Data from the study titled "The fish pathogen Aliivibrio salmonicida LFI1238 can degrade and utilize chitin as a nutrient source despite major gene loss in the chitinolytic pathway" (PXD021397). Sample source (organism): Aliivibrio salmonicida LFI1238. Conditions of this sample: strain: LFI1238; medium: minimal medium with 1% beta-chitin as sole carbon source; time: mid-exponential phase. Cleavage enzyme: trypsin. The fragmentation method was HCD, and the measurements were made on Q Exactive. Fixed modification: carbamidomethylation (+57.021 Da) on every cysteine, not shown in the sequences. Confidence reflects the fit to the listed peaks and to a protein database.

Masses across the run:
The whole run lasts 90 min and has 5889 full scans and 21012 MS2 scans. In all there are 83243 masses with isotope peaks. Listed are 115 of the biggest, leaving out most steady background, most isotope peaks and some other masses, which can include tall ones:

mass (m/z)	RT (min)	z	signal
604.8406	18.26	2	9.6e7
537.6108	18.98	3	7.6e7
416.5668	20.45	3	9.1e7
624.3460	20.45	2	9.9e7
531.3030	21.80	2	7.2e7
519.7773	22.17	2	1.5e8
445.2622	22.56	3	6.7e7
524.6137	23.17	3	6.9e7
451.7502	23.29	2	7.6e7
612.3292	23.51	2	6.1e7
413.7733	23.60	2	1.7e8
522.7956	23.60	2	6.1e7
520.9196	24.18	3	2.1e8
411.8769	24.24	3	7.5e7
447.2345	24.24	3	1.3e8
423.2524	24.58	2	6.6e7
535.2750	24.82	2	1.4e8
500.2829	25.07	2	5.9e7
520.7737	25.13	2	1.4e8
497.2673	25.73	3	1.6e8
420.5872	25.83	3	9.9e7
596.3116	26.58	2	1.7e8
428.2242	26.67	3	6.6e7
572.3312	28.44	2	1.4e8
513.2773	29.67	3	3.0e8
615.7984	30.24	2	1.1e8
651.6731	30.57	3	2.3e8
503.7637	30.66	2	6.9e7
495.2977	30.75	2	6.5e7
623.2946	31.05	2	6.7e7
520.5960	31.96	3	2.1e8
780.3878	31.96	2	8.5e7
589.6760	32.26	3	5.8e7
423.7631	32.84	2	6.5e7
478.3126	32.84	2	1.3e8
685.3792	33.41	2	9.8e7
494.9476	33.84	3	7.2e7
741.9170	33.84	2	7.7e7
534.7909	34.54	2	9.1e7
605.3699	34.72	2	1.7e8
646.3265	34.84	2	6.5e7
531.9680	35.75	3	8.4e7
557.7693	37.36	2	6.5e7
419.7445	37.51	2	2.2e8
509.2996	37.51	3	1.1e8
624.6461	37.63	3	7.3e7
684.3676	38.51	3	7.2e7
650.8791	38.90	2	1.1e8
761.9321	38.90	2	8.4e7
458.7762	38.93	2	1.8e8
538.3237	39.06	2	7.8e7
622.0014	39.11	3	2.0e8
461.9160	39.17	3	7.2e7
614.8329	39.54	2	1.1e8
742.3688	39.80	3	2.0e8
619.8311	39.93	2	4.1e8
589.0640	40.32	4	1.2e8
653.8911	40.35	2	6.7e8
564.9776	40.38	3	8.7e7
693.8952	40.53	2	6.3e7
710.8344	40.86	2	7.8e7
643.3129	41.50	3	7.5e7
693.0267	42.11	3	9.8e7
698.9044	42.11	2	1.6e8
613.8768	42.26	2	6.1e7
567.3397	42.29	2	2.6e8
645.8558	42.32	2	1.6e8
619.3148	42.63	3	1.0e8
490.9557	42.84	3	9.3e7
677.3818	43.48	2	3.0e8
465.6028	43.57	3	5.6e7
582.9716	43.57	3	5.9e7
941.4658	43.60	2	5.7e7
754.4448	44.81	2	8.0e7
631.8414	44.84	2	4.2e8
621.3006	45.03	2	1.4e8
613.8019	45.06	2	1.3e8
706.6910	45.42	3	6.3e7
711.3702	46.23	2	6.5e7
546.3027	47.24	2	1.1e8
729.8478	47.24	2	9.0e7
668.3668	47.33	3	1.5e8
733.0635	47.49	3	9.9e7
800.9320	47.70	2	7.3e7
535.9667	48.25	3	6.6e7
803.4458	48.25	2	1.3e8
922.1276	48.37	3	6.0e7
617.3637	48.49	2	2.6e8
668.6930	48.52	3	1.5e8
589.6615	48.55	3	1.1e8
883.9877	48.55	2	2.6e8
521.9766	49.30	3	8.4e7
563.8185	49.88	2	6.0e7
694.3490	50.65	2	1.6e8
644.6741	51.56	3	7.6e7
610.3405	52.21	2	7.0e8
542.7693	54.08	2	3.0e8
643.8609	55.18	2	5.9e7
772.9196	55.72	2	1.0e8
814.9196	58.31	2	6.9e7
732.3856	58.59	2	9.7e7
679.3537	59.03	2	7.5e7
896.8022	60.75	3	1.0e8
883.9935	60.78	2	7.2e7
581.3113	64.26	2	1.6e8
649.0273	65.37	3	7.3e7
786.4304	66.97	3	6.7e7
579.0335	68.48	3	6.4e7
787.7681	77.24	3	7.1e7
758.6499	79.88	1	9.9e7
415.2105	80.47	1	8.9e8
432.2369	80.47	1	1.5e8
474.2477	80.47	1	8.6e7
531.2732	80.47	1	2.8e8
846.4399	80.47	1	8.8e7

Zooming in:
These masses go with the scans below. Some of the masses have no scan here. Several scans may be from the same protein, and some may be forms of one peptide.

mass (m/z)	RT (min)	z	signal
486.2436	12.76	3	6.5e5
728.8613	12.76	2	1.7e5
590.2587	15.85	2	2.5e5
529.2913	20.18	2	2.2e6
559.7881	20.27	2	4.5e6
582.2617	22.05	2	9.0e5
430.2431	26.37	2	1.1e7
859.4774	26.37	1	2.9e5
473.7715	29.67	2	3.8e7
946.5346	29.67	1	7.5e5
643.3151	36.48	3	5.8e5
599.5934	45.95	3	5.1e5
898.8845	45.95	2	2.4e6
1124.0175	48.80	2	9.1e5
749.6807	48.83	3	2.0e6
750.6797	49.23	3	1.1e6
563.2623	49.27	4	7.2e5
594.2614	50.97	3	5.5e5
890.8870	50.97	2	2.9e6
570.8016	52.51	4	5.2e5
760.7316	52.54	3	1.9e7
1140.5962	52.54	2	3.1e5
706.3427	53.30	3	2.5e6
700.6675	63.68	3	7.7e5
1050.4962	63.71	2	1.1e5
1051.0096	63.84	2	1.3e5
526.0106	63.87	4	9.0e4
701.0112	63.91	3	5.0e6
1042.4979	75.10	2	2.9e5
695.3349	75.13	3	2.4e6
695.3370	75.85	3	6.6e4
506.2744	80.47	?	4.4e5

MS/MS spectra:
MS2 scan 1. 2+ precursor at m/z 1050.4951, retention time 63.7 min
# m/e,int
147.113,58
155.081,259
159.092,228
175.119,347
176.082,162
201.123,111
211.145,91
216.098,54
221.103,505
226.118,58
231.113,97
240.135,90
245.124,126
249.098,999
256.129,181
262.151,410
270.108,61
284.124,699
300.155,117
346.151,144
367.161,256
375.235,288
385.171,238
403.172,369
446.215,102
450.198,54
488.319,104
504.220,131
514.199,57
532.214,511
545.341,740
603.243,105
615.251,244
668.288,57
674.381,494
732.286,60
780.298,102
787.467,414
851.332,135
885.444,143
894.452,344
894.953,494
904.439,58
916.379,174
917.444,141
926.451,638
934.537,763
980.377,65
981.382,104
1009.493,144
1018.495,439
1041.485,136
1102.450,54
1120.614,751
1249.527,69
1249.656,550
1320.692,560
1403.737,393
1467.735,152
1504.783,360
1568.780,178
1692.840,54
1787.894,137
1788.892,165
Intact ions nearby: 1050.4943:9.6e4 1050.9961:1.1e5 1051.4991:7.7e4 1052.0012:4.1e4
Ranked matches:
  (pyro)-QHPGETM(ox)AEWFIEGLLSR, probability 99%
Protein: Zinc carboxypeptidase (VSAL_II0079, B6EQ65)
Peak annotations:
- internal PG, 155.081
- immonium W, 159.092
- y1, 175.119
- internal LS, 201.123
- a2, 221.103
- y2-17, 245.124
- b2, 249.098
- y2, 262.151
- internal PGE, 284.124
- internal IEG, 300.155
- b3, 346.151
- y3, 375.235
- internal PGET, 385.171
- b4, 403.172
- y4, 488.319
- a5, 504.220
- b5-18, 514.199
- b5, 532.214
- y5, 545.341
- internal PGETM(ox)A, 603.243
- b6-18, 615.251
- y6, 674.381
- b7, 780.298
- y7, 787.467
- b8, 851.332
- y16-64^2, 894.452
- y16-64^2 iso1, 894.953
- b9-64, 916.379
- y16-18^2, 917.444
- y16^2, 926.451
- y8, 934.537
- b9, 980.377
- prec-64^2, 1018.495
- prec-18^2, 1041.485
- y9, 1120.614
- b11-64, 1249.527
- y10, 1249.656
- y11, 1320.692
- y12-64, 1403.737
- y12, 1467.735
- y13-64, 1504.783
- y13, 1568.780
- y16-64, 1787.894
- y16-64 iso1, 1788.892

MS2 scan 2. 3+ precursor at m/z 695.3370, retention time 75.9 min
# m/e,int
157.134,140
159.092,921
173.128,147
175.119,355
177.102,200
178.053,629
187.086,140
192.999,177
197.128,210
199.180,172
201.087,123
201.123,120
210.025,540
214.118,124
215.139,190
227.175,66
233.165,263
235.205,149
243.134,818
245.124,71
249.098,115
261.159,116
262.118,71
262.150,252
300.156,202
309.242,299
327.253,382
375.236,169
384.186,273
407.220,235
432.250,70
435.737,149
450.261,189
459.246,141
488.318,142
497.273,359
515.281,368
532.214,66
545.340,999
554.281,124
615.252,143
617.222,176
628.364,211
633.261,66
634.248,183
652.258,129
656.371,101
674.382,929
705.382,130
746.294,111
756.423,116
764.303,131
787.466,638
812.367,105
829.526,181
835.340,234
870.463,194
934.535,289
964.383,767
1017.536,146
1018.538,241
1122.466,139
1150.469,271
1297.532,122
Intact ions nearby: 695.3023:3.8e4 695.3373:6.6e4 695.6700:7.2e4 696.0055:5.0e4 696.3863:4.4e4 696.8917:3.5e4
Against scan 1, this peptide measures about 15.99 Da lighter. The peaks in common include scan 1's y1, y2, y3, y4, y5, y6, y7 and y8. Shifted by that mass: scan 1's b7 to 764.303, b8 to 835.340, b9 to 964.383.
Ranked matches:
  (pyro)-QHPGETMAEWFIEGLLSR, probability 99%
Protein: Zinc carboxypeptidase (VSAL_II0079, B6EQ65)
Peak annotations:
- immonium W, 159.092
- internal LS-28, 173.128
- y1, 175.119
- internal LL-28, 199.180
- internal AE, 201.087
- internal LS, 201.123
- internal IE-28, 215.139
- internal LL, 227.175
- internal FI-28, 233.165
- internal IE, 243.134
- y2-17, 245.124
- b2, 249.098
- internal FI, 261.159
- y2, 262.150
- internal IEG, 300.156
- y3, 375.236
- y4, 488.318
- b5, 532.214
- y5, 545.340
- b6-18, 615.252
- b6, 633.261
- y6-18, 656.371
- y6, 674.382
- b7-18, 746.294
- b7, 764.303
- y7, 787.466
- b8, 835.340
- y8, 934.535
- b9, 964.383
- a10, 1122.466
- b10, 1150.469
- b11, 1297.532

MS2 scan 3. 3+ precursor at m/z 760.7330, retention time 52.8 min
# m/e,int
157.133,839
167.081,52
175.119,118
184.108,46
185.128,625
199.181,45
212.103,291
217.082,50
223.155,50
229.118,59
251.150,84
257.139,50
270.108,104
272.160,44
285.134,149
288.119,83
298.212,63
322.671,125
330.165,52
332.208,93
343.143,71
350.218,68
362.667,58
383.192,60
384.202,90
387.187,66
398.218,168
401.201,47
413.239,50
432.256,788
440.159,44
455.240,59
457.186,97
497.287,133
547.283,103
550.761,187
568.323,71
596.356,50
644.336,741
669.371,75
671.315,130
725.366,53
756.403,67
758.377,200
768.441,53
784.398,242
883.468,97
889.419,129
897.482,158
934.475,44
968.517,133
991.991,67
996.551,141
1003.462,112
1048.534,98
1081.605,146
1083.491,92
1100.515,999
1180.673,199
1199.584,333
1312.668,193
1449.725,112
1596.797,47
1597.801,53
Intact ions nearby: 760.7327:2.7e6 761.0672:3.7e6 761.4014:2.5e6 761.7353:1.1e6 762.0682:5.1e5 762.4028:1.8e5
Ranked matches:
  ALLDTAVFHIVPNMNPDGSIR, probability 99%
Protein: Zinc carboxypeptidase (VSAL_II0079, B6EQ65)
Peak annotations:
- a2, 157.133
- y1, 175.119
- internal PN-28, 184.108
- b2, 185.128
- internal PN, 212.103
- internal DT, 217.082
- internal HI-28, 223.155
- internal LD, 229.118
- internal HI, 251.150
- internal FH-28, 257.139
- internal PDG, 270.108
- internal TAV, 272.160
- internal FH, 285.134
- internal DTA, 288.119
- b3, 298.212
- y6^2, 322.671
- internal LDT, 330.165
- internal PNM, 343.143
- internal HIV, 350.218
- internal VFH, 384.202
- internal DTAV, 387.187
- internal FHI, 398.218
- internal LDTA, 401.201
- b4, 413.239
- y4, 432.256
- internal AVFH, 455.240
- internal PNMN, 457.186
- internal VFHI, 497.287
- y5, 547.283
- y10^2, 550.761
- y6, 644.336
- y13^2, 725.366
- y7, 758.377
- y8, 889.419
- y17^2, 934.475
- b9, 968.517
- y18^2, 991.991
- y9, 1003.462
- y19^2, 1048.534
- b10, 1081.605
- y10-17, 1083.491
- y10, 1100.515
- b11, 1180.673
- y11, 1199.584
- y12, 1312.668
- y13, 1449.725
- y14, 1596.797
- y14 iso1, 1597.801

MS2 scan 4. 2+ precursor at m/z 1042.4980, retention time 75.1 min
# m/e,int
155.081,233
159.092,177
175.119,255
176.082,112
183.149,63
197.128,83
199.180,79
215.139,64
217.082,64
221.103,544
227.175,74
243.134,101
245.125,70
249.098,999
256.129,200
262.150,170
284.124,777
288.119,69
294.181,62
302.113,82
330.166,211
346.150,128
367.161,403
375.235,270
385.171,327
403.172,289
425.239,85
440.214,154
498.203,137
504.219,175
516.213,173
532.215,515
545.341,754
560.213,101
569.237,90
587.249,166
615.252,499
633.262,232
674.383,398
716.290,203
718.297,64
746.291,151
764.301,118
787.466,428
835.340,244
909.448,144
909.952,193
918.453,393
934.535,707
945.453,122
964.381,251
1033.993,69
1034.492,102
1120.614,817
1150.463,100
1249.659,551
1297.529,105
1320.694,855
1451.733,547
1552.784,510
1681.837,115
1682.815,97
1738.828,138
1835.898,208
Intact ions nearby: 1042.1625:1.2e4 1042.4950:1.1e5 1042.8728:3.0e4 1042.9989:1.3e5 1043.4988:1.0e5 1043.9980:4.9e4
The same neutral mass as scan 2, in a different charge state. Recurring here: that scan's b11, y1, y2, y3, y5, y6, y7 and y8.
Ranked matches:
  (pyro)-QHPGETMAEWFIEGLLSR, probability 99%
Protein: Zinc carboxypeptidase (VSAL_II0079, B6EQ65)
Peak annotations:
- internal PG, 155.081
- immonium W, 159.092
- y1, 175.119
- internal LL-28, 199.180
- internal IE-28, 215.139
- a2, 221.103
- internal LL, 227.175
- internal IE, 243.134
- y2-17, 245.125
- b2, 249.098
- y2, 262.150
- internal PGE, 284.124
- internal GET, 288.119
- b3, 346.150
- y3, 375.235
- internal PGET, 385.171
- b4, 403.172
- a5, 504.219
- internal PGETM, 516.213
- b5, 532.215
- y5, 545.341
- internal PGETMA, 587.249
- b6-18, 615.252
- b6, 633.262
- y6, 674.383
- b7-18, 746.291
- b7, 764.301
- y7, 787.466
- b8, 835.340
- y16-18^2, 909.448
- y16-18^2 iso1, 909.952
- y16^2, 918.453
- y8, 934.535
- b9, 964.381
- prec-17^2, 1033.993
- prec-17^2 iso1, 1034.492
- y9, 1120.614
- b10, 1150.463
- y10, 1249.659
- b11, 1297.529
- y11, 1320.694
- y12, 1451.733
- y13, 1552.784
- y14, 1681.837
- y16, 1835.898

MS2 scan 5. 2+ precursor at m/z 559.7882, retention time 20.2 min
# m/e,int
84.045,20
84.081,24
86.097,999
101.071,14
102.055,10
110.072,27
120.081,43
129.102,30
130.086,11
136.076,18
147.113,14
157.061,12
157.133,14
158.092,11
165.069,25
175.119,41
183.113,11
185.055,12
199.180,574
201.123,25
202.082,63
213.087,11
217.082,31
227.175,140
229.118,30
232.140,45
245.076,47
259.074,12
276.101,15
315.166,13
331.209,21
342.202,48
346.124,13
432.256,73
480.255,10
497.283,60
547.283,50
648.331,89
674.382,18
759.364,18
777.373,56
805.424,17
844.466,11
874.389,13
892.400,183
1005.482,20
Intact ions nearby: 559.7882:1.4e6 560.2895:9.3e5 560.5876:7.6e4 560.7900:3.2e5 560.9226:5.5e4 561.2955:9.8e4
Ranked matches:
  LLDETDTVGR, probability 99%
Protein: Zinc carboxypeptidase (VSAL_II0079, B6EQ65)
Peak annotations:
- immonium E-18, 84.045
- immonium L/I, 86.097
- immonium E, 102.055
- y1-17, 158.092
- y1, 175.119
- internal TV-18, 183.113
- a2, 199.180
- internal TV, 201.123
- internal TD, 217.082
- b2, 227.175
- internal LD, 229.118
- y2, 232.140
- internal DE, 245.076
- y3, 331.209
- b3, 342.202
- internal DET, 346.124
- y4, 432.256
- y5, 547.283
- y6, 648.331
- y7-18, 759.364
- y7, 777.373
- y8-18, 874.389
- y8, 892.400
- y9, 1005.482

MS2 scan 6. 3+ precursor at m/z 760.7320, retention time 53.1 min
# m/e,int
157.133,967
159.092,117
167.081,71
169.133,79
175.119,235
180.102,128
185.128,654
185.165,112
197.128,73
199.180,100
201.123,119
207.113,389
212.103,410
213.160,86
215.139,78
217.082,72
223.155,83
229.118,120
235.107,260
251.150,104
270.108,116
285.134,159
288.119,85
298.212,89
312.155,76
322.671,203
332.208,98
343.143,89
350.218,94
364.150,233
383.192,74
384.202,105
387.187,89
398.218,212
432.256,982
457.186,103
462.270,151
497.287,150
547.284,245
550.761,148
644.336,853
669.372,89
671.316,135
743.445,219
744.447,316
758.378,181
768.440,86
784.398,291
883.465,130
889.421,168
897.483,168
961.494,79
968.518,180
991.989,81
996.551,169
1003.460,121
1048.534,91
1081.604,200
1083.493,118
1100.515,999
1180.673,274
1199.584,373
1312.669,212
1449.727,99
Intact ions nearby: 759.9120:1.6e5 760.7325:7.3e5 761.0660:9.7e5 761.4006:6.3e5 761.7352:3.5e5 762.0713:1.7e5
The same precursor as scan 3 and at about the same time. The peaks in common include scan 3's y9, y10, y10^2, y11, y12, y13, y18^2 and y19^2.
Ranked matches:
  ALLDTAVFHIVPNMNPDGSIR, probability 99%
Protein: Zinc carboxypeptidase (VSAL_II0079, B6EQ65)
Peak annotations:
- a2, 157.133
- internal VP-28, 169.133
- y1, 175.119
- b2, 185.128
- internal IV-28, 185.165
- internal VP, 197.128
- internal SI, 201.123
- internal PN, 212.103
- internal IV, 213.160
- internal DT, 217.082
- internal HI-28, 223.155
- internal LD, 229.118
- internal HI, 251.150
- internal PDG, 270.108
- internal FH, 285.134
- internal DTA, 288.119
- b3, 298.212
- y6^2, 322.671
- internal PNM, 343.143
- internal HIV, 350.218
- internal VFH, 384.202
- internal DTAV, 387.187
- internal FHI, 398.218
- y4, 432.256
- internal PNMN, 457.186
- internal VFHI, 497.287
- y5, 547.284
- y10^2, 550.761
- y6, 644.336
- y7, 758.378
- y8, 889.421
- b9, 968.518
- y18^2, 991.989
- y9, 1003.460
- y19^2, 1048.534
- b10, 1081.604
- y10-17, 1083.493
- y10, 1100.515
- b11, 1180.673
- y11, 1199.584
- y12, 1312.669
- y13, 1449.727

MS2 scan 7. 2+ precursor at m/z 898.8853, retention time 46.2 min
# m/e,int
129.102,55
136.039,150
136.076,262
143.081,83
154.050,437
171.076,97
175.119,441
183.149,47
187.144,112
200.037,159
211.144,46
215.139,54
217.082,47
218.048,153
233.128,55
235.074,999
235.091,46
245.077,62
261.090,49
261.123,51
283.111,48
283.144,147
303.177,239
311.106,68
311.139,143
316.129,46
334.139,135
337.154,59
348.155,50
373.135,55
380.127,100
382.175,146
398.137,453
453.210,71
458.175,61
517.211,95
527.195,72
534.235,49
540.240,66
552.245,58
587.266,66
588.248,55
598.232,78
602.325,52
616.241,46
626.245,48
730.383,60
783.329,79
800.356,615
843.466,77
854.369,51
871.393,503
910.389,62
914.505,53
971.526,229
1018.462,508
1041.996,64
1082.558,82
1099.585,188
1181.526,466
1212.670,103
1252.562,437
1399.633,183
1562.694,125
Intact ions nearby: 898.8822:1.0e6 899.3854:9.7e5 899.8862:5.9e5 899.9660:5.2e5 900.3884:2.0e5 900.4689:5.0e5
Ranked matches:
  SM(ox)YFAYFAPYSYDR, probability 99%
Protein: Zinc carboxypeptidase (VSAL_II0079, B6EQ65)
Peak annotations:
- immonium Y, 136.076
- b2-64, 171.076
- y1, 175.119
- internal PY-28, 233.128
- b2, 235.074
- internal PY, 261.123
- internal M(ox)Y-28, 283.111
- internal YF-28, 283.144
- internal M(ox)Y, 311.106
- internal YF, 311.139
- b3-64, 334.139
- internal PYS, 348.155
- b3-18, 380.127
- internal YFA, 382.175
- b3, 398.137
- y3, 453.210
- internal M(ox)YF, 458.175
- b4-18, 527.195
- y4, 540.240
- b5-64, 552.245
- a5, 588.248
- b5-18, 598.232
- b5, 616.241
- internal PYSYD, 626.245
- y6-17, 783.329
- y6, 800.356
- y7-17, 854.369
- y7, 871.393
- y8, 1018.462
- y9, 1181.526
- y10, 1252.562
- y11, 1399.633
- y12, 1562.694

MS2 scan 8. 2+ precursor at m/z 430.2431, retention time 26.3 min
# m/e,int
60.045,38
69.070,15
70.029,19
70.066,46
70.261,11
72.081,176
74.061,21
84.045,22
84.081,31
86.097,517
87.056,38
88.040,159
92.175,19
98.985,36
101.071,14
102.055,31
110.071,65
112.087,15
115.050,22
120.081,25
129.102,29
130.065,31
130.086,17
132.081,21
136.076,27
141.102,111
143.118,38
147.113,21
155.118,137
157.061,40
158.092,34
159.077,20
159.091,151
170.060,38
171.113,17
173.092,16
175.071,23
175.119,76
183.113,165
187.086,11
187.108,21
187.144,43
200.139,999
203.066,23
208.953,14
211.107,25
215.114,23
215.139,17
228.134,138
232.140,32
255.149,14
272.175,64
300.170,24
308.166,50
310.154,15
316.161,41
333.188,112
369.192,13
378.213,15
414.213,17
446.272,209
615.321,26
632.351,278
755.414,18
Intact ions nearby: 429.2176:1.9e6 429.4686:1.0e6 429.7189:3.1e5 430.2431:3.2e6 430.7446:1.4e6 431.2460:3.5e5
Ranked matches:
  NIWITGR, probability 99%
Protein: Zinc carboxypeptidase (VSAL_II0079, B6EQ65)
Peak annotations:
- immonium T, 74.061
- immonium L/I, 86.097
- a1, 87.056
- immonium R-17, 112.087
- y1-17, 158.092
- internal TG, 159.077
- immonium W, 159.091
- y1, 175.119
- internal IT-28, 187.144
- a2, 200.139
- b2-17, 211.107
- y2-17, 215.114
- internal IT, 215.139
- b2, 228.134
- y2, 232.140
- internal IW-28, 272.175
- internal IW, 300.170
- y5-17^2, 308.166
- y3-17, 316.161
- y3, 333.188
- b3, 414.213
- y4, 446.272
- y5-17, 615.321
- y5, 632.351

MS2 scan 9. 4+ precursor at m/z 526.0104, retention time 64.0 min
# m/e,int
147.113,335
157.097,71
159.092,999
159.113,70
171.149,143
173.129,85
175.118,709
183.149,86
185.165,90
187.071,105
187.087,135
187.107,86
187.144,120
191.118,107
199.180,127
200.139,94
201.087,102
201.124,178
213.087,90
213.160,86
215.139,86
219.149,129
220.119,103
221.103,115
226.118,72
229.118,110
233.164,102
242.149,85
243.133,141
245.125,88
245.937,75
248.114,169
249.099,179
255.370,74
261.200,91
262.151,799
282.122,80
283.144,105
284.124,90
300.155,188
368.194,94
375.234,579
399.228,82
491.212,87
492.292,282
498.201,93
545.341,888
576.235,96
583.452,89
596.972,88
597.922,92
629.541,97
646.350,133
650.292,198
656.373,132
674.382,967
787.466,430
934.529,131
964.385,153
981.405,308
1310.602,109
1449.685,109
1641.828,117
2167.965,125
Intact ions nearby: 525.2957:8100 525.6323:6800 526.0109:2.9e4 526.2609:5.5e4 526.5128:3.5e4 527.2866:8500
Compared with scan 2, this peptide measures about 17.02 Da heavier. Shared peaks include that scan's y1, y2, y3, y5, y6, y7 and y8. Moved by the same mass: scan 2's b6 to 650.292, b9 to 981.405.
Ranked matches:
  QHPGETMAEWFIEGLLSR, probability 99%
Protein: Zinc carboxypeptidase (VSAL_II0079, B6EQ65)
Peak annotations:
- immonium W, 159.092
- internal LS-28, 173.129
- y1, 175.118
- internal GE, 187.071
- internal AE, 201.087
- internal LS, 201.124
- internal IE-28, 215.139
- internal IE, 243.133
- y2-17, 245.125
- b2-18, 248.114
- b2-17, 249.099
- y2, 262.151
- internal PGE, 284.124
- internal IEG, 300.155
- y3, 375.234
- b9^2, 491.212
- y5, 545.341
- b6, 650.292
- y6-18, 656.373
- y6, 674.382
- y7, 787.466
- y8, 934.529
- b9-17, 964.385
- b9, 981.405

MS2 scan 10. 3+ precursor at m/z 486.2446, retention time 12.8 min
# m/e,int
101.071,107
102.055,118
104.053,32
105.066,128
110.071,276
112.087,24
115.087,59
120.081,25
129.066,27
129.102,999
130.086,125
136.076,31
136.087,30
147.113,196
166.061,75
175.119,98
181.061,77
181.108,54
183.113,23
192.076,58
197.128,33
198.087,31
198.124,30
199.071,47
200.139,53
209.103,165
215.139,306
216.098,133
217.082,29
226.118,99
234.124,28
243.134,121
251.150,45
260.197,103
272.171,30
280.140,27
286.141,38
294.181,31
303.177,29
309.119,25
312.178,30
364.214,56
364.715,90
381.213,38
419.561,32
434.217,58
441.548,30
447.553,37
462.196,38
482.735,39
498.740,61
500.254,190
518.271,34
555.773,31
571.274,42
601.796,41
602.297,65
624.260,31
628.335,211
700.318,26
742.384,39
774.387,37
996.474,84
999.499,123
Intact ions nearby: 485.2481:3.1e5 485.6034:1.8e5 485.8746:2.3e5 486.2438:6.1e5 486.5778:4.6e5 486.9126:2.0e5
Ranked matches:
  LESQPQQQHSFK, probability 99%
Protein: Zinc carboxypeptidase (VSAL_II0079, B6EQ65)
Peak annotations:
- immonium Q, 101.071
- immonium E, 102.055
- immonium H, 110.071
- immonium F, 120.081
- y1-18, 129.102
- y1-17, 130.086
- y1, 147.113
- a2, 215.139
- b2, 243.134
- y2, 294.181
- y3, 381.213
- y8^2, 500.254
- y4, 518.271
- y9-17^2, 555.773
- y6, 774.387
- y8, 999.499
Probable co-eluting peptide: AHASEEMEHMQR, 3+, precursor 485.87. Ions: y1 175.119, b2 209.103, b3 280.140, y2 303.177, y3 434.217, y4 571.274, y5 700.318

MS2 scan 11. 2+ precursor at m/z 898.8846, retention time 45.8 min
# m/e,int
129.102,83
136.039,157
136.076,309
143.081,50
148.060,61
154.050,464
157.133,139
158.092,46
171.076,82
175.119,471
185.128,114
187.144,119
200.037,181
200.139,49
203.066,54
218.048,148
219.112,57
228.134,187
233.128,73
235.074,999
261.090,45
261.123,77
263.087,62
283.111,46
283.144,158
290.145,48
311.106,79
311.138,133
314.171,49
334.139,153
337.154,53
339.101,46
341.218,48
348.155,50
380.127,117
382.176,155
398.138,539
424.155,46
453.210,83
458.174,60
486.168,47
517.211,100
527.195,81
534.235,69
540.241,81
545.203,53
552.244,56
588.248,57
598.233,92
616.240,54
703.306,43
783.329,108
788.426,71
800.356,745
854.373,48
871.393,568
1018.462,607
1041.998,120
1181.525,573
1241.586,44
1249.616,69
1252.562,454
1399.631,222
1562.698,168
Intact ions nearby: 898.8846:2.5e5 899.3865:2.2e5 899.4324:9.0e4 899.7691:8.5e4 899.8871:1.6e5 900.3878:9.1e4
Same precursor as scan 7 and at about the same time. The peaks in common include that scan's y4, y6, y7, y8, y9, y10, y11 and y12.
Ranked matches:
  SM(ox)YFAYFAPYSYDR, probability 99%
Protein: Zinc carboxypeptidase (VSAL_II0079, B6EQ65)
Peak annotations:
- immonium Y, 136.076
- y1-17, 158.092
- b2-64, 171.076
- y1, 175.119
- internal FA, 219.112
- internal PY-28, 233.128
- b2, 235.074
- internal PY, 261.123
- internal M(ox)Y-28, 283.111
- internal YF-28, 283.144
- y2, 290.145
- internal M(ox)Y, 311.106
- internal YF, 311.138
- b3-64, 334.139
- internal PYS, 348.155
- b3-18, 380.127
- internal YFA, 382.176
- b3, 398.138
- y3, 453.210
- internal M(ox)YF, 458.174
- a4, 517.211
- b4-18, 527.195
- y4, 540.241
- b4, 545.203
- b5-64, 552.244
- a5, 588.248
- b5-18, 598.233
- b5, 616.240
- y5, 703.306
- y6-17, 783.329
- y6, 800.356
- y7-17, 854.373
- y7, 871.393
- y8, 1018.462
- y9, 1181.525
- y10, 1252.562
- y11, 1399.631
- y12, 1562.698

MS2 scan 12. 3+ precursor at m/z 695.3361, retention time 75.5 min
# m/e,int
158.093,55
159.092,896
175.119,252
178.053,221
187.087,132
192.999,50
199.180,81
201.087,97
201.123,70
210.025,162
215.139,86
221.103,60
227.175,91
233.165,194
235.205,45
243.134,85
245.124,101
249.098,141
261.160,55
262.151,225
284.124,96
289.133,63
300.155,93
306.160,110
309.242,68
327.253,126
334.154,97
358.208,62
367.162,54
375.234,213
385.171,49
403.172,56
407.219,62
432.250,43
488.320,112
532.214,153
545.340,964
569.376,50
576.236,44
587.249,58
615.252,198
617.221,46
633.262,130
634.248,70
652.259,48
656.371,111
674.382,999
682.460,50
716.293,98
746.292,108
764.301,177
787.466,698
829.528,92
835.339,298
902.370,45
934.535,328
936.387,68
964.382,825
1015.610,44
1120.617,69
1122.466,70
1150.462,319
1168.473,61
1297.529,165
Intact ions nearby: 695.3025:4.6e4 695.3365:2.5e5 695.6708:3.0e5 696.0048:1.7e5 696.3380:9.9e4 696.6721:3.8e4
Same precursor as scan 2 and at about the same time. Shared peaks include that scan's y1, y2, y3, y4, y5, y6, y7 and y8.
Ranked matches:
  (pyro)-QHPGETMAEWFIEGLLSR, probability 99%
Protein: Zinc carboxypeptidase (VSAL_II0079, B6EQ65)
Peak annotations:
- y1-17, 158.093
- immonium W, 159.092
- y1, 175.119
- internal LL-28, 199.180
- internal AE, 201.087
- internal LS, 201.123
- internal IE-28, 215.139
- a2, 221.103
- internal LL, 227.175
- internal FI-28, 233.165
- internal IE, 243.134
- y2-17, 245.124
- b2, 249.098
- internal FI, 261.160
- y2, 262.151
- internal PGE, 284.124
- internal IEG, 300.155
- internal WF-28, 306.160
- internal WF, 334.154
- y3-17, 358.208
- y3, 375.234
- internal PGET, 385.171
- b4, 403.172
- y4, 488.320
- b5, 532.214
- y5, 545.340
- internal PGETMA, 587.249
- b6-18, 615.252
- b6, 633.262
- y6-18, 656.371
- y6, 674.382
- b7-18, 746.292
- b7, 764.301
- y7, 787.466
- b8, 835.339
- y8, 934.535
- a9, 936.387
- b9, 964.382
- y9, 1120.617
- a10, 1122.466
- b10, 1150.462
- b11, 1297.529

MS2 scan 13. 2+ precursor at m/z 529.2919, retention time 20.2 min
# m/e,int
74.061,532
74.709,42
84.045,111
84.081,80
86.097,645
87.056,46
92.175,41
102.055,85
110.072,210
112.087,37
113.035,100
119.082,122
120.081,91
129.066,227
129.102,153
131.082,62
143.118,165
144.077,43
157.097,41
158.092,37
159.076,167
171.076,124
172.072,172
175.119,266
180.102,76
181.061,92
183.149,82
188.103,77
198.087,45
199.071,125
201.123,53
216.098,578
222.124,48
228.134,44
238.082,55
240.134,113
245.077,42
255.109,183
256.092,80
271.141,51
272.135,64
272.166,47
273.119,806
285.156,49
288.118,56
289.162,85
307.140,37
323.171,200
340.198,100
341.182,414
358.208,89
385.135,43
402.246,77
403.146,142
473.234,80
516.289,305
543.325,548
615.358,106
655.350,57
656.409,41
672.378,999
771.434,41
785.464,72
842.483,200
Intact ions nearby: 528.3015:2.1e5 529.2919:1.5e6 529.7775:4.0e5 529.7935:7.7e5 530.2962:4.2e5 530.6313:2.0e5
Ranked matches:
  TNGIGVNLNR, probability 99%
Protein: Zinc carboxypeptidase (VSAL_II0079, B6EQ65)
Peak annotations:
- a1, 74.061
- immonium L/I, 86.097
- immonium N, 87.056
- immonium R-17, 112.087
- internal GV-28, 129.102
- internal NG-28, 144.077
- internal GV, 157.097
- y1-17, 158.092
- internal NG, 172.072
- y1, 175.119
- a2, 188.103
- b2-18, 198.087
- b2-17, 199.071
- b2, 216.098
- internal NL, 228.134
- b3-18, 255.109
- b3-17, 256.092
- internal GVN, 271.141
- y2-17, 272.135
- b3, 273.119
- internal NGI, 285.156
- y2, 289.162
- y3, 402.246
- y4, 516.289
- y5, 615.358
- y6-17, 655.350
- y6, 672.378
- y7, 785.464
- y8, 842.483
Probable co-eluting peptide: TGEDIPISAR, 2+, precursor 529.78. Ions: b2 159.076, b3 288.118, b4 403.146, y5 543.325, y6 656.409, y7 771.434

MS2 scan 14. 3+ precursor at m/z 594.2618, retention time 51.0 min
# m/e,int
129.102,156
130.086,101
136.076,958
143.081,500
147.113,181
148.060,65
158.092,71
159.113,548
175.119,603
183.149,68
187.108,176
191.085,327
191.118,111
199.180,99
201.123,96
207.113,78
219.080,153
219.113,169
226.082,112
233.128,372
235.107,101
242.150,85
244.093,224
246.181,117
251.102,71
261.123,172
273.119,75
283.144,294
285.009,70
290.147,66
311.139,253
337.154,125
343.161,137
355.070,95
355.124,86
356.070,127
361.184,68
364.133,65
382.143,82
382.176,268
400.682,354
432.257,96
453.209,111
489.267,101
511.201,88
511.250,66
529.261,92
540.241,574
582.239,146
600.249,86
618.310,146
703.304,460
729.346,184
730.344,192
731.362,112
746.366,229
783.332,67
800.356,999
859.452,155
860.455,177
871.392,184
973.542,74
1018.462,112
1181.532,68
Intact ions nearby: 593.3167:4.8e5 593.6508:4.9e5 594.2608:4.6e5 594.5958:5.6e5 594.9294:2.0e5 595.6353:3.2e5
Against scan 11, the neutral mass is about 15.99 Da lighter. The peaks in common include that scan's y2, y3, y4, y5, y6, y7, y8 and y9. Shifted by that mass: that scan's b2 to 219.080, b3 to 382.143, b5 to 600.249.
Ranked matches:
  SMYFAYFAPYSYDR, probability 99%
Protein: Zinc carboxypeptidase (VSAL_II0079, B6EQ65)
Peak annotations:
- immonium Y, 136.076
- y1-17, 158.092
- y1, 175.119
- a2, 191.085
- internal FA-28, 191.118
- internal AY-28, 207.113
- b2, 219.080
- internal FA, 219.113
- internal PY-28, 233.128
- internal AY, 235.107
- internal YS, 251.102
- internal PY, 261.123
- y2-17, 273.119
- internal YF-28, 283.144
- y2, 290.147
- internal YF, 311.139
- b3-18, 364.133
- b3, 382.143
- internal YFA, 382.176
- y6^2, 400.682
- y3, 453.209
- b4-18, 511.201
- y4, 540.241
- b5-18, 582.239
- b5, 600.249
- y5, 703.304
- y6-17, 783.332
- y6, 800.356
- y7, 871.392
- y8, 1018.462
- y9, 1181.532

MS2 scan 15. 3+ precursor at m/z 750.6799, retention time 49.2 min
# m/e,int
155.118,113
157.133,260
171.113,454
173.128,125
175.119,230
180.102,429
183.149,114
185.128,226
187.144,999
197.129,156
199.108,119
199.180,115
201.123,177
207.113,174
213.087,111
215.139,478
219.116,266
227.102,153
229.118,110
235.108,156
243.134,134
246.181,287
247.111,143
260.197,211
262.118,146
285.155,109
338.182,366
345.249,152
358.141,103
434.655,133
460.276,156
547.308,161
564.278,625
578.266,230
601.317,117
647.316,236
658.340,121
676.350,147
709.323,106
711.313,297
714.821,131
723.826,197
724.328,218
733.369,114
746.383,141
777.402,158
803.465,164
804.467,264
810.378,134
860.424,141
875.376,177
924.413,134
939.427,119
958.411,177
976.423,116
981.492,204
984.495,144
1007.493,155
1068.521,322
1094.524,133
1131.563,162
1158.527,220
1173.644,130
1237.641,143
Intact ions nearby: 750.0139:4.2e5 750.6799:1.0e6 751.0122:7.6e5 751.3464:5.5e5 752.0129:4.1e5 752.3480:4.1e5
Ranked matches:
  IPTEFDGDTLSFNVM(ox)PEYR as its M+3 isotope, probability 85%
Protein: Zinc carboxypeptidase (VSAL_II0079, B6EQ65)
Peak annotations:
- y1, 175.119
- a2, 183.149
- y2, 338.182
- y4, 564.278
- y5-64, 647.316
- y5, 711.313
- y6-64, 746.383
- y6, 810.378
- y7-64, 860.424
- b8, 875.376
- b9-18, 958.411
- b9, 976.423
- y8-64, 1007.493
- y9-64, 1094.524
- y9, 1158.527

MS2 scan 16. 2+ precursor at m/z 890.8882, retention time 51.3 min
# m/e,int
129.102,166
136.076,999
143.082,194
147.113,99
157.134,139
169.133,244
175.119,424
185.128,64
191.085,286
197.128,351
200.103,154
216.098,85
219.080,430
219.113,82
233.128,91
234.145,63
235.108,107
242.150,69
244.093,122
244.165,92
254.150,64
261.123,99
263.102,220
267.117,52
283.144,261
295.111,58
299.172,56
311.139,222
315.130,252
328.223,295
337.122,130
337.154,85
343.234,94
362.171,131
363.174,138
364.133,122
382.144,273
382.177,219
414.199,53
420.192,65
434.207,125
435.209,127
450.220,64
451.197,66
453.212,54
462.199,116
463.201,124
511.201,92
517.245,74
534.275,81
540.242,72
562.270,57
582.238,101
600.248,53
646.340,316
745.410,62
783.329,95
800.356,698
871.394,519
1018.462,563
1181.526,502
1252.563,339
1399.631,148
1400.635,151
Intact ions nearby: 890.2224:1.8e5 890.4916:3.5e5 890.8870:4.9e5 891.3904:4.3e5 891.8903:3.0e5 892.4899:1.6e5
Same neutral mass as scan 14, at another charge and at about the same time. Recurring here: that scan's b5, y1, y3, y4, y6, y7, y8 and y9.
Ranked matches:
  SMYFAYFAPYSYDR, probability 99%
Protein: Zinc carboxypeptidase (VSAL_II0079, B6EQ65)
Peak annotations:
- immonium Y, 136.076
- y1, 175.119
- a2, 191.085
- b2, 219.080
- internal FA, 219.113
- internal PY-28, 233.128
- internal AY, 235.108
- internal PY, 261.123
- internal MY-28, 267.117
- internal YF-28, 283.144
- internal MY, 295.111
- internal YF, 311.139
- b3-18, 364.133
- b3, 382.144
- internal YFA, 382.177
- y3, 453.212
- b4-18, 511.201
- y4, 540.242
- b5-18, 582.238
- b5, 600.248
- y6-17, 783.329
- y6, 800.356
- y7, 871.394
- y8, 1018.462
- y9, 1181.526
- y10, 1252.563
- y11, 1399.631
- y11 iso1, 1400.635

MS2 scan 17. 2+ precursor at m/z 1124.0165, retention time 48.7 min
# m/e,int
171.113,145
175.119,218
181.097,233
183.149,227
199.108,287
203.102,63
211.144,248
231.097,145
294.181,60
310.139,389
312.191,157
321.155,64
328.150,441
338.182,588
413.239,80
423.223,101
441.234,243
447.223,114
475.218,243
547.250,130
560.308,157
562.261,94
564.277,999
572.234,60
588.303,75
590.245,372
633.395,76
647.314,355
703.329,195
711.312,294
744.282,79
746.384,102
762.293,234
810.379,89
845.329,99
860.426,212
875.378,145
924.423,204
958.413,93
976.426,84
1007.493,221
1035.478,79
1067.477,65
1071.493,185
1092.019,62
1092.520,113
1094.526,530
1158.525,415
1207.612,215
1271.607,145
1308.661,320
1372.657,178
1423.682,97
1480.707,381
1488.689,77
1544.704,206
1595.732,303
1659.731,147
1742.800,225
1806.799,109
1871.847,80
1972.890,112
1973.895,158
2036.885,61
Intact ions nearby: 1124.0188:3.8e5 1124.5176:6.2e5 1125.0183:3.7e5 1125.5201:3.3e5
Ranked matches:
  IPTEFDGDTLSFNVM(ox)PEYR, probability 99%
Protein: Zinc carboxypeptidase (VSAL_II0079, B6EQ65)
Peak annotations:
- internal PT-28, 171.113
- y1, 175.119
- internal PT-18, 181.097
- a2, 183.149
- internal PT, 199.108
- internal TE-28, 203.102
- b2, 211.144
- internal TE, 231.097
- b3-18, 294.181
- internal PTE-18, 310.139
- b3, 312.191
- y2-17, 321.155
- internal PTE, 328.150
- y2, 338.182
- a4, 413.239
- b4-18, 423.223
- b4, 441.234
- internal PTEF, 475.218
- y4-17, 547.250
- a5, 560.308
- y4, 564.277
- b5, 588.303
- internal PTEFD, 590.245
- y5-64, 647.314
- b6, 703.329
- y5, 711.312
- y6-64, 746.384
- y6, 810.379
- y7-64, 860.426
- b8, 875.378
- y7, 924.423
- b9-18, 958.413
- b9, 976.426
- y8-64, 1007.493
- y18-64^2, 1035.478
- y18^2, 1067.477
- y8, 1071.493
- prec-64^2, 1092.019
- prec-64^2 iso1, 1092.520
- y9-64, 1094.526
- y9, 1158.525
- y10-64, 1207.612
- y10, 1271.607
- y11-64, 1308.661
- y11, 1372.657
- y12-64, 1423.682
- y13-64, 1480.707
- y13, 1544.704
- y14-64, 1595.732
- y14, 1659.731
- y15-64, 1742.800
- y15, 1806.799
- y16-64, 1871.847
- y17-64, 1972.890
- y17-64 iso1, 1973.895
- y17, 2036.885

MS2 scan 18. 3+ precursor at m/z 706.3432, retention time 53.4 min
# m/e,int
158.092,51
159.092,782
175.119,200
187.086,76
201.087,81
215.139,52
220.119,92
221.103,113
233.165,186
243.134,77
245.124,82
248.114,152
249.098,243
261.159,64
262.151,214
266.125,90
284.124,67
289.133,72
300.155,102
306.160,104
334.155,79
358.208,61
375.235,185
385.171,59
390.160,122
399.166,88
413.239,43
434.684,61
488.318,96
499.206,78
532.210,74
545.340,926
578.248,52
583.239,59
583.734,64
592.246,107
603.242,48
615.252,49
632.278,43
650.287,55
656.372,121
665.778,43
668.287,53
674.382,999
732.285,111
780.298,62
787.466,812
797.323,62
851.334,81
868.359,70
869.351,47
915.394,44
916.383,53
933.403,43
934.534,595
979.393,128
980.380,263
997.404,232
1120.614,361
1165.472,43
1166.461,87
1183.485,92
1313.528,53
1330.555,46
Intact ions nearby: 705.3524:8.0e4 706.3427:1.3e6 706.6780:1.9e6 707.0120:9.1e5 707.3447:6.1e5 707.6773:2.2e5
Against scan 9, the neutral mass is about 16.00 Da heavier. Recurring here: that scan's b6, y1, y2, y3, y5, y6, y7 and y8. Shifted by that mass, divided by the ion's charge: scan 9's b9 to 997.404, b9^2 to 499.206.
Ranked matches:
  QHPGETM(ox)AEWFIEGLLSR, probability 99%
Protein: Zinc carboxypeptidase (VSAL_II0079, B6EQ65)
Peak annotations:
- y1-17, 158.092
- immonium W, 159.092
- y1, 175.119
- internal AE, 201.087
- internal IE-28, 215.139
- internal FI-28, 233.165
- internal IE, 243.134
- y2-17, 245.124
- b2-18, 248.114
- b2-17, 249.098
- internal FI, 261.159
- y2, 262.151
- b2, 266.125
- internal PGE, 284.124
- internal IEG, 300.155
- internal WF-28, 306.160
- internal WF, 334.155
- y3-17, 358.208
- y3, 375.235
- internal PGET, 385.171
- b7-18^2, 390.160
- b7^2, 399.166
- internal IEGL, 413.239
- b8^2, 434.684
- y4, 488.318
- b9^2, 499.206
- b5-17, 532.210
- y5, 545.340
- b10-18^2, 583.239
- b10-17^2, 583.734
- b10^2, 592.246
- internal PGETM(ox)A, 603.242
- b6-18, 632.278
- b6, 650.287
- y6-18, 656.372
- b11^2, 665.778
- y6, 674.382
- b7-17, 780.298
- y7, 787.466
- b7, 797.323
- b8-17, 851.334
- b8, 868.359
- b9-64, 933.403
- y8, 934.534
- b9-18, 979.393
- b9-17, 980.380
- b9, 997.404
- y9, 1120.614
- b10-18, 1165.472
- b10-17, 1166.461
- b10, 1183.485
- b11-17, 1313.528
- b11, 1330.555

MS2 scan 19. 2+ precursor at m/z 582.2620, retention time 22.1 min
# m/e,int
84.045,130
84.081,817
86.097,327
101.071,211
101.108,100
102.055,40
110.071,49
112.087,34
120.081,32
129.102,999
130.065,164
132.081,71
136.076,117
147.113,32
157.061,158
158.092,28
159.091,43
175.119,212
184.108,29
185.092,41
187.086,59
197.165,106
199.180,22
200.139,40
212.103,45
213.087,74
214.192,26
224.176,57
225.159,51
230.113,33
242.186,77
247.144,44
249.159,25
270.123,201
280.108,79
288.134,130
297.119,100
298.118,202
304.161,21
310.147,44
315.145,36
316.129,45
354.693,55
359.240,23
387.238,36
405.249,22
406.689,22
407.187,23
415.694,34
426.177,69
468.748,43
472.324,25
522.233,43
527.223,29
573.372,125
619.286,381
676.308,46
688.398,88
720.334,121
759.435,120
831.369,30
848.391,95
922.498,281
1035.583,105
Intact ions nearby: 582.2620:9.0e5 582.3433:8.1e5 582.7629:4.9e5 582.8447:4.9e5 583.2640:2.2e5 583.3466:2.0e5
Ranked matches:
  EWQTPSMER, probability 99%
Protein: Zinc carboxypeptidase (VSAL_II0079, B6EQ65)
Peak annotations:
- immonium E-18, 84.045
- immonium Q, 101.071
- a1, 102.055
- immonium R-17, 112.087
- y1-17, 158.092
- immonium W, 159.091
- y1, 175.119
- a2, 288.134
- b2-18, 298.118
- y2, 304.161
- y5^2, 310.147
- b2, 316.129
- y7-18^2, 415.694
- b3-18, 426.177
- y4, 522.233
- b4-18, 527.223
- y5, 619.286
- y6, 720.334
- y7-17, 831.369
- y7, 848.391
Probable co-eluting peptide: KLYADTLIAR, 2+, precursor 582.34. Ions: b2 242.186, y3 359.240, b3 405.249, y4 472.324, y5 573.372, y6 688.398, y7 759.435, y8 922.498, y9 1035.583

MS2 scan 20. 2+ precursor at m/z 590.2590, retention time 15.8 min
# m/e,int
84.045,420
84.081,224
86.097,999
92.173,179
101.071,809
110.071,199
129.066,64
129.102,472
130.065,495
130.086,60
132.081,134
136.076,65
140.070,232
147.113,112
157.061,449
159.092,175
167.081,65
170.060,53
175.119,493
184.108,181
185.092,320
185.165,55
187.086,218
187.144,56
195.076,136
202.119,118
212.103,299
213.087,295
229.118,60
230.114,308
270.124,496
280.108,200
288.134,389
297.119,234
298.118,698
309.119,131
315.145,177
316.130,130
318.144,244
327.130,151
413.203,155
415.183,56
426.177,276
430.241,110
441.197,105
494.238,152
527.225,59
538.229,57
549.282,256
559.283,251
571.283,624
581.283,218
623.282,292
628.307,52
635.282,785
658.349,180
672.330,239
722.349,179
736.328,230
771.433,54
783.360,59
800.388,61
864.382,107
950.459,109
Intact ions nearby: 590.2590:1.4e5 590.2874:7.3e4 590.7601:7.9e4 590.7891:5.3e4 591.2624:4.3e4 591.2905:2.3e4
Against scan 19, the neutral mass is about 15.99 Da heavier. Shared peaks include that scan's b2 and y1. Moved by the same mass, divided by the ion's charge: that scan's y4 to 538.229, y5 to 635.282, y5^2 to 318.144, y6 to 736.328, y7 to 864.382.
Ranked matches:
  EWQTPSM(ox)ER, probability 99%
Protein: Zinc carboxypeptidase (VSAL_II0079, B6EQ65)
Peak annotations:
- immonium E-18, 84.045
- immonium Q, 101.071
- immonium W, 159.092
- y1, 175.119
- a2, 288.134
- b2-18, 298.118
- b2, 316.130
- y5^2, 318.144
- b3-18, 426.177
- b4-18, 527.225
- y4, 538.229
- y5-64, 571.283
- y5, 635.282
- y6-64, 672.330
- y6, 736.328
- y7-64, 800.388
- y7, 864.382

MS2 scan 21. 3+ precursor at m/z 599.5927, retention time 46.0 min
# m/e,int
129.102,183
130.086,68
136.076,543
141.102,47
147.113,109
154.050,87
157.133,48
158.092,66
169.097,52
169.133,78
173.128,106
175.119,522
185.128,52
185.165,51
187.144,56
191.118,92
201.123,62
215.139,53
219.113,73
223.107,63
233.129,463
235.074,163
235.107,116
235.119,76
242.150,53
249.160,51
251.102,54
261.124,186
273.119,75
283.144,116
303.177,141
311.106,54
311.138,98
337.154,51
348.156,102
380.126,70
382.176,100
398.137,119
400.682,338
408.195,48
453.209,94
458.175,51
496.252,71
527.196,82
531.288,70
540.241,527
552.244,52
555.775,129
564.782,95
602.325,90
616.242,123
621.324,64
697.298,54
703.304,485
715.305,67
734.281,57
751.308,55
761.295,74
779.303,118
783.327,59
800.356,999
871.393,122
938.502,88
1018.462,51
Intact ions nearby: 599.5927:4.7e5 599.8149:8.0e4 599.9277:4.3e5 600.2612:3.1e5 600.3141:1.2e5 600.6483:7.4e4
Same neutral mass as scan 7, in a different charge state and at about the same time. The peaks in common include that scan's b3, b5, y1, y3, y4, y6, y7 and y8.
Ranked matches:
  SM(ox)YFAYFAPYSYDR, probability 99%
Protein: Zinc carboxypeptidase (VSAL_II0079, B6EQ65)
Peak annotations:
- immonium Y, 136.076
- internal AP-28, 141.102
- y1-17, 158.092
- internal AP, 169.097
- y1, 175.119
- internal FA-28, 191.118
- internal FA, 219.113
- internal YS-28, 223.107
- internal PY-28, 233.129
- b2, 235.074
- internal AY, 235.107
- internal YS, 251.102
- internal PY, 261.124
- y2-17, 273.119
- internal YF-28, 283.144
- internal M(ox)Y, 311.106
- internal YF, 311.138
- internal PYS, 348.156
- b3-18, 380.126
- internal YFA, 382.176
- b3, 398.137
- y6^2, 400.682
- y3, 453.209
- internal M(ox)YF, 458.175
- b4-18, 527.196
- y4, 540.241
- b5-64, 552.244
- b5, 616.242
- y5, 703.304
- b6-64, 715.305
- a6, 751.308
- b6-18, 761.295
- b6, 779.303
- y6-17, 783.327
- y6, 800.356
- y7, 871.393
- y8, 1018.462

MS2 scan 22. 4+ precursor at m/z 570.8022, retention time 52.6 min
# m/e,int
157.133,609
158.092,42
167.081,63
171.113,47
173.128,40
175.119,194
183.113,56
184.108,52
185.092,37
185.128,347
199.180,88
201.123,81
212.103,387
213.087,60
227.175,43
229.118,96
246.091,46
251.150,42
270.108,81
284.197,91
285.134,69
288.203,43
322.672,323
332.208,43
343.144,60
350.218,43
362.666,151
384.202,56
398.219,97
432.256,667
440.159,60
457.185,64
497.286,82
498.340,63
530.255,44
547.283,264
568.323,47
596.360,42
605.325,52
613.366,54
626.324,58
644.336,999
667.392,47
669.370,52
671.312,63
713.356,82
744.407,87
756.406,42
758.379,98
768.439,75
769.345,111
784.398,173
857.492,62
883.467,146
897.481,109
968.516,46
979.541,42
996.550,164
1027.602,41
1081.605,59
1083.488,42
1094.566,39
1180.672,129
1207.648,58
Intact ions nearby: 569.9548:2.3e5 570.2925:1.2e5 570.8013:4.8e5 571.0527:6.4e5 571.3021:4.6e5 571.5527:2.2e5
Same neutral mass as scan 3, at another charge and at about the same time. Shared peaks include that scan's b10, b11, y1, y4, y5, y6, y6^2 and y7.
Ranked matches:
  ALLDTAVFHIVPNMNPDGSIR, probability 99%
Protein: Zinc carboxypeptidase (VSAL_II0079, B6EQ65)
Peak annotations:
- a2, 157.133
- y1-17, 158.092
- internal AV, 171.113
- internal SI-28, 173.128
- y1, 175.119
- internal SI-18, 183.113
- internal PN-28, 184.108
- internal PD-28, 185.092
- b2, 185.128
- internal LL-28, 199.180
- internal SI, 201.123
- internal PN, 212.103
- internal PD, 213.087
- internal LL, 227.175
- internal LD, 229.118
- internal NM, 246.091
- internal HI, 251.150
- internal PDG, 270.108
- internal FH, 285.134
- y2, 288.203
- y6^2, 322.672
- internal PNM, 343.144
- internal HIV, 350.218
- internal VFH, 384.202
- internal FHI, 398.219
- y4, 432.256
- internal PNMN, 457.185
- internal VFHI, 497.286
- y5-17, 530.255
- y5, 547.283
- y6-18, 626.324
- y6, 644.336
- y7, 758.379
- b9, 968.516
- b10, 1081.605
- y10-17, 1083.488
- b11, 1180.672

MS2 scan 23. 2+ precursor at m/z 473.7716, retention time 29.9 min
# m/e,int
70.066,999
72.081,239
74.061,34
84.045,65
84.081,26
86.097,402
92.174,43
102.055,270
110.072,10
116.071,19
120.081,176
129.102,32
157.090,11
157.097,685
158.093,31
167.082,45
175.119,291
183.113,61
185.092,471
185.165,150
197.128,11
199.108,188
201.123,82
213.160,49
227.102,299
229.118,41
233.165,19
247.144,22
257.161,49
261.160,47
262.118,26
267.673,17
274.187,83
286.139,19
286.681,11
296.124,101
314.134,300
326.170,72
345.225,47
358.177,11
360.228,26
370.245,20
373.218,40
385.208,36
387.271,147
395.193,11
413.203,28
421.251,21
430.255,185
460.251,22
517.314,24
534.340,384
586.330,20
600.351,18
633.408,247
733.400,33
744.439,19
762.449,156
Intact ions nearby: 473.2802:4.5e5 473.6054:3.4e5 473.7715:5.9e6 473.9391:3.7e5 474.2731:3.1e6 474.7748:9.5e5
Ranked matches:
  SPEVFLVR, probability 99%
Protein: Zinc carboxypeptidase (VSAL_II0079, B6EQ65)
Peak annotations:
- immonium P, 70.066
- immonium V, 72.081
- immonium E-18, 84.045
- immonium L/I, 86.097
- immonium E, 102.055
- immonium F, 120.081
- a2, 157.097
- y1-17, 158.093
- b2-18, 167.082
- y1, 175.119
- b2, 185.092
- internal LV-28, 185.165
- internal PE-28, 199.108
- internal EV-28, 201.123
- internal LV, 213.160
- internal PE, 227.102
- internal EV, 229.118
- internal FL-28, 233.165
- internal VF, 247.144
- y2-17, 257.161
- internal FL, 261.160
- y4^2, 267.673
- y2, 274.187
- a3, 286.139
- b3-18, 296.124
- b3, 314.134
- internal PEV, 326.170
- internal VFL, 360.228
- y3-17, 370.245
- y6-17^2, 373.218
- a4, 385.208
- y3, 387.271
- b4-18, 395.193
- b4, 413.203
- y7-18^2, 421.251
- y7^2, 430.255
- y4-17, 517.314
- y4, 534.340
- y5, 633.408
- y6-18, 744.439
- y6, 762.449

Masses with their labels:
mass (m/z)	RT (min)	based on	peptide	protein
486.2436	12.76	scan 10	LESQPQQQHSFK	Zinc carboxypeptidase (B6EQ65)
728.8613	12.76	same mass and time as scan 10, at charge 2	LESQPQQQHSFK	Zinc carboxypeptidase (B6EQ65)
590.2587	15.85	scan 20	EWQTPSM(ox)ER	Zinc carboxypeptidase (B6EQ65)
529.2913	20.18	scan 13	TNGIGVNLNR	Zinc carboxypeptidase (B6EQ65)
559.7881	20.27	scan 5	LLDETDTVGR	Zinc carboxypeptidase (B6EQ65)
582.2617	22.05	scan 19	EWQTPSMER	Zinc carboxypeptidase (B6EQ65)
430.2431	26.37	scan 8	NIWITGR	Zinc carboxypeptidase (B6EQ65)
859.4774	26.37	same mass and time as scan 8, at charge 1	NIWITGR	Zinc carboxypeptidase (B6EQ65)
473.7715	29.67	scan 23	SPEVFLVR	Zinc carboxypeptidase (B6EQ65)
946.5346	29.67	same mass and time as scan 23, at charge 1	SPEVFLVR	Zinc carboxypeptidase (B6EQ65)
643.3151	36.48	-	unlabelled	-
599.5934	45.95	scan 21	SM(ox)YFAYFAPYSYDR	Zinc carboxypeptidase (B6EQ65)
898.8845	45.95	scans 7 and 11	SM(ox)YFAYFAPYSYDR	Zinc carboxypeptidase (B6EQ65)
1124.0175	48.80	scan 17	IPTEFDGDTLSFNVM(ox)PEYR	Zinc carboxypeptidase (B6EQ65)
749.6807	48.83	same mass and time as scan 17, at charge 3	IPTEFDGDTLSFNVM(ox)PEYR	Zinc carboxypeptidase (B6EQ65)
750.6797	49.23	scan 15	IPTEFDGDTLSFNVM(ox)PEYR as its M+3 isotope	Zinc carboxypeptidase (B6EQ65)
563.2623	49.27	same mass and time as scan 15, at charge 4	IPTEFDGDTLSFNVM(ox)PEYR as its M+3 isotope	Zinc carboxypeptidase (B6EQ65)
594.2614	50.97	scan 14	SMYFAYFAPYSYDR	Zinc carboxypeptidase (B6EQ65)
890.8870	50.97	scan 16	SMYFAYFAPYSYDR	Zinc carboxypeptidase (B6EQ65)
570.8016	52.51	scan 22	ALLDTAVFHIVPNMNPDGSIR	Zinc carboxypeptidase (B6EQ65)
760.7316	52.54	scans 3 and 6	ALLDTAVFHIVPNMNPDGSIR	Zinc carboxypeptidase (B6EQ65)
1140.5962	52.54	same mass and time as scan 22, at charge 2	ALLDTAVFHIVPNMNPDGSIR	Zinc carboxypeptidase (B6EQ65)
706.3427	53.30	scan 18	QHPGETM(ox)AEWFIEGLLSR	Zinc carboxypeptidase (B6EQ65)
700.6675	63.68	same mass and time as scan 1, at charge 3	(pyro)-QHPGETM(ox)AEWFIEGLLSR	Zinc carboxypeptidase (B6EQ65)
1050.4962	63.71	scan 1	(pyro)-QHPGETM(ox)AEWFIEGLLSR	Zinc carboxypeptidase (B6EQ65)
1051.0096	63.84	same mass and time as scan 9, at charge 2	QHPGETMAEWFIEGLLSR	Zinc carboxypeptidase (B6EQ65)
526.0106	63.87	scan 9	QHPGETMAEWFIEGLLSR	Zinc carboxypeptidase (B6EQ65)
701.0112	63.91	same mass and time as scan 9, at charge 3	QHPGETMAEWFIEGLLSR	Zinc carboxypeptidase (B6EQ65)
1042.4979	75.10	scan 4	(pyro)-QHPGETMAEWFIEGLLSR	Zinc carboxypeptidase (B6EQ65)
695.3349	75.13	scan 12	(pyro)-QHPGETMAEWFIEGLLSR	Zinc carboxypeptidase (B6EQ65)
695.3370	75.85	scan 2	(pyro)-QHPGETMAEWFIEGLLSR	Zinc carboxypeptidase (B6EQ65)
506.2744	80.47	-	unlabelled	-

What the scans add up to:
- Scans 1, 2, 3, 4, 5, 6, 7, 8, 9, 10, 11, 12, 13, 14, 15, 16, 17, 18, 19, 20, 21, 22 and 23: 10 peptides of Zinc carboxypeptidase (VSAL_II0079, B6EQ65). These scans cover residues 43-54, 84-116, 158-213 and 218-244 of its 374 residues.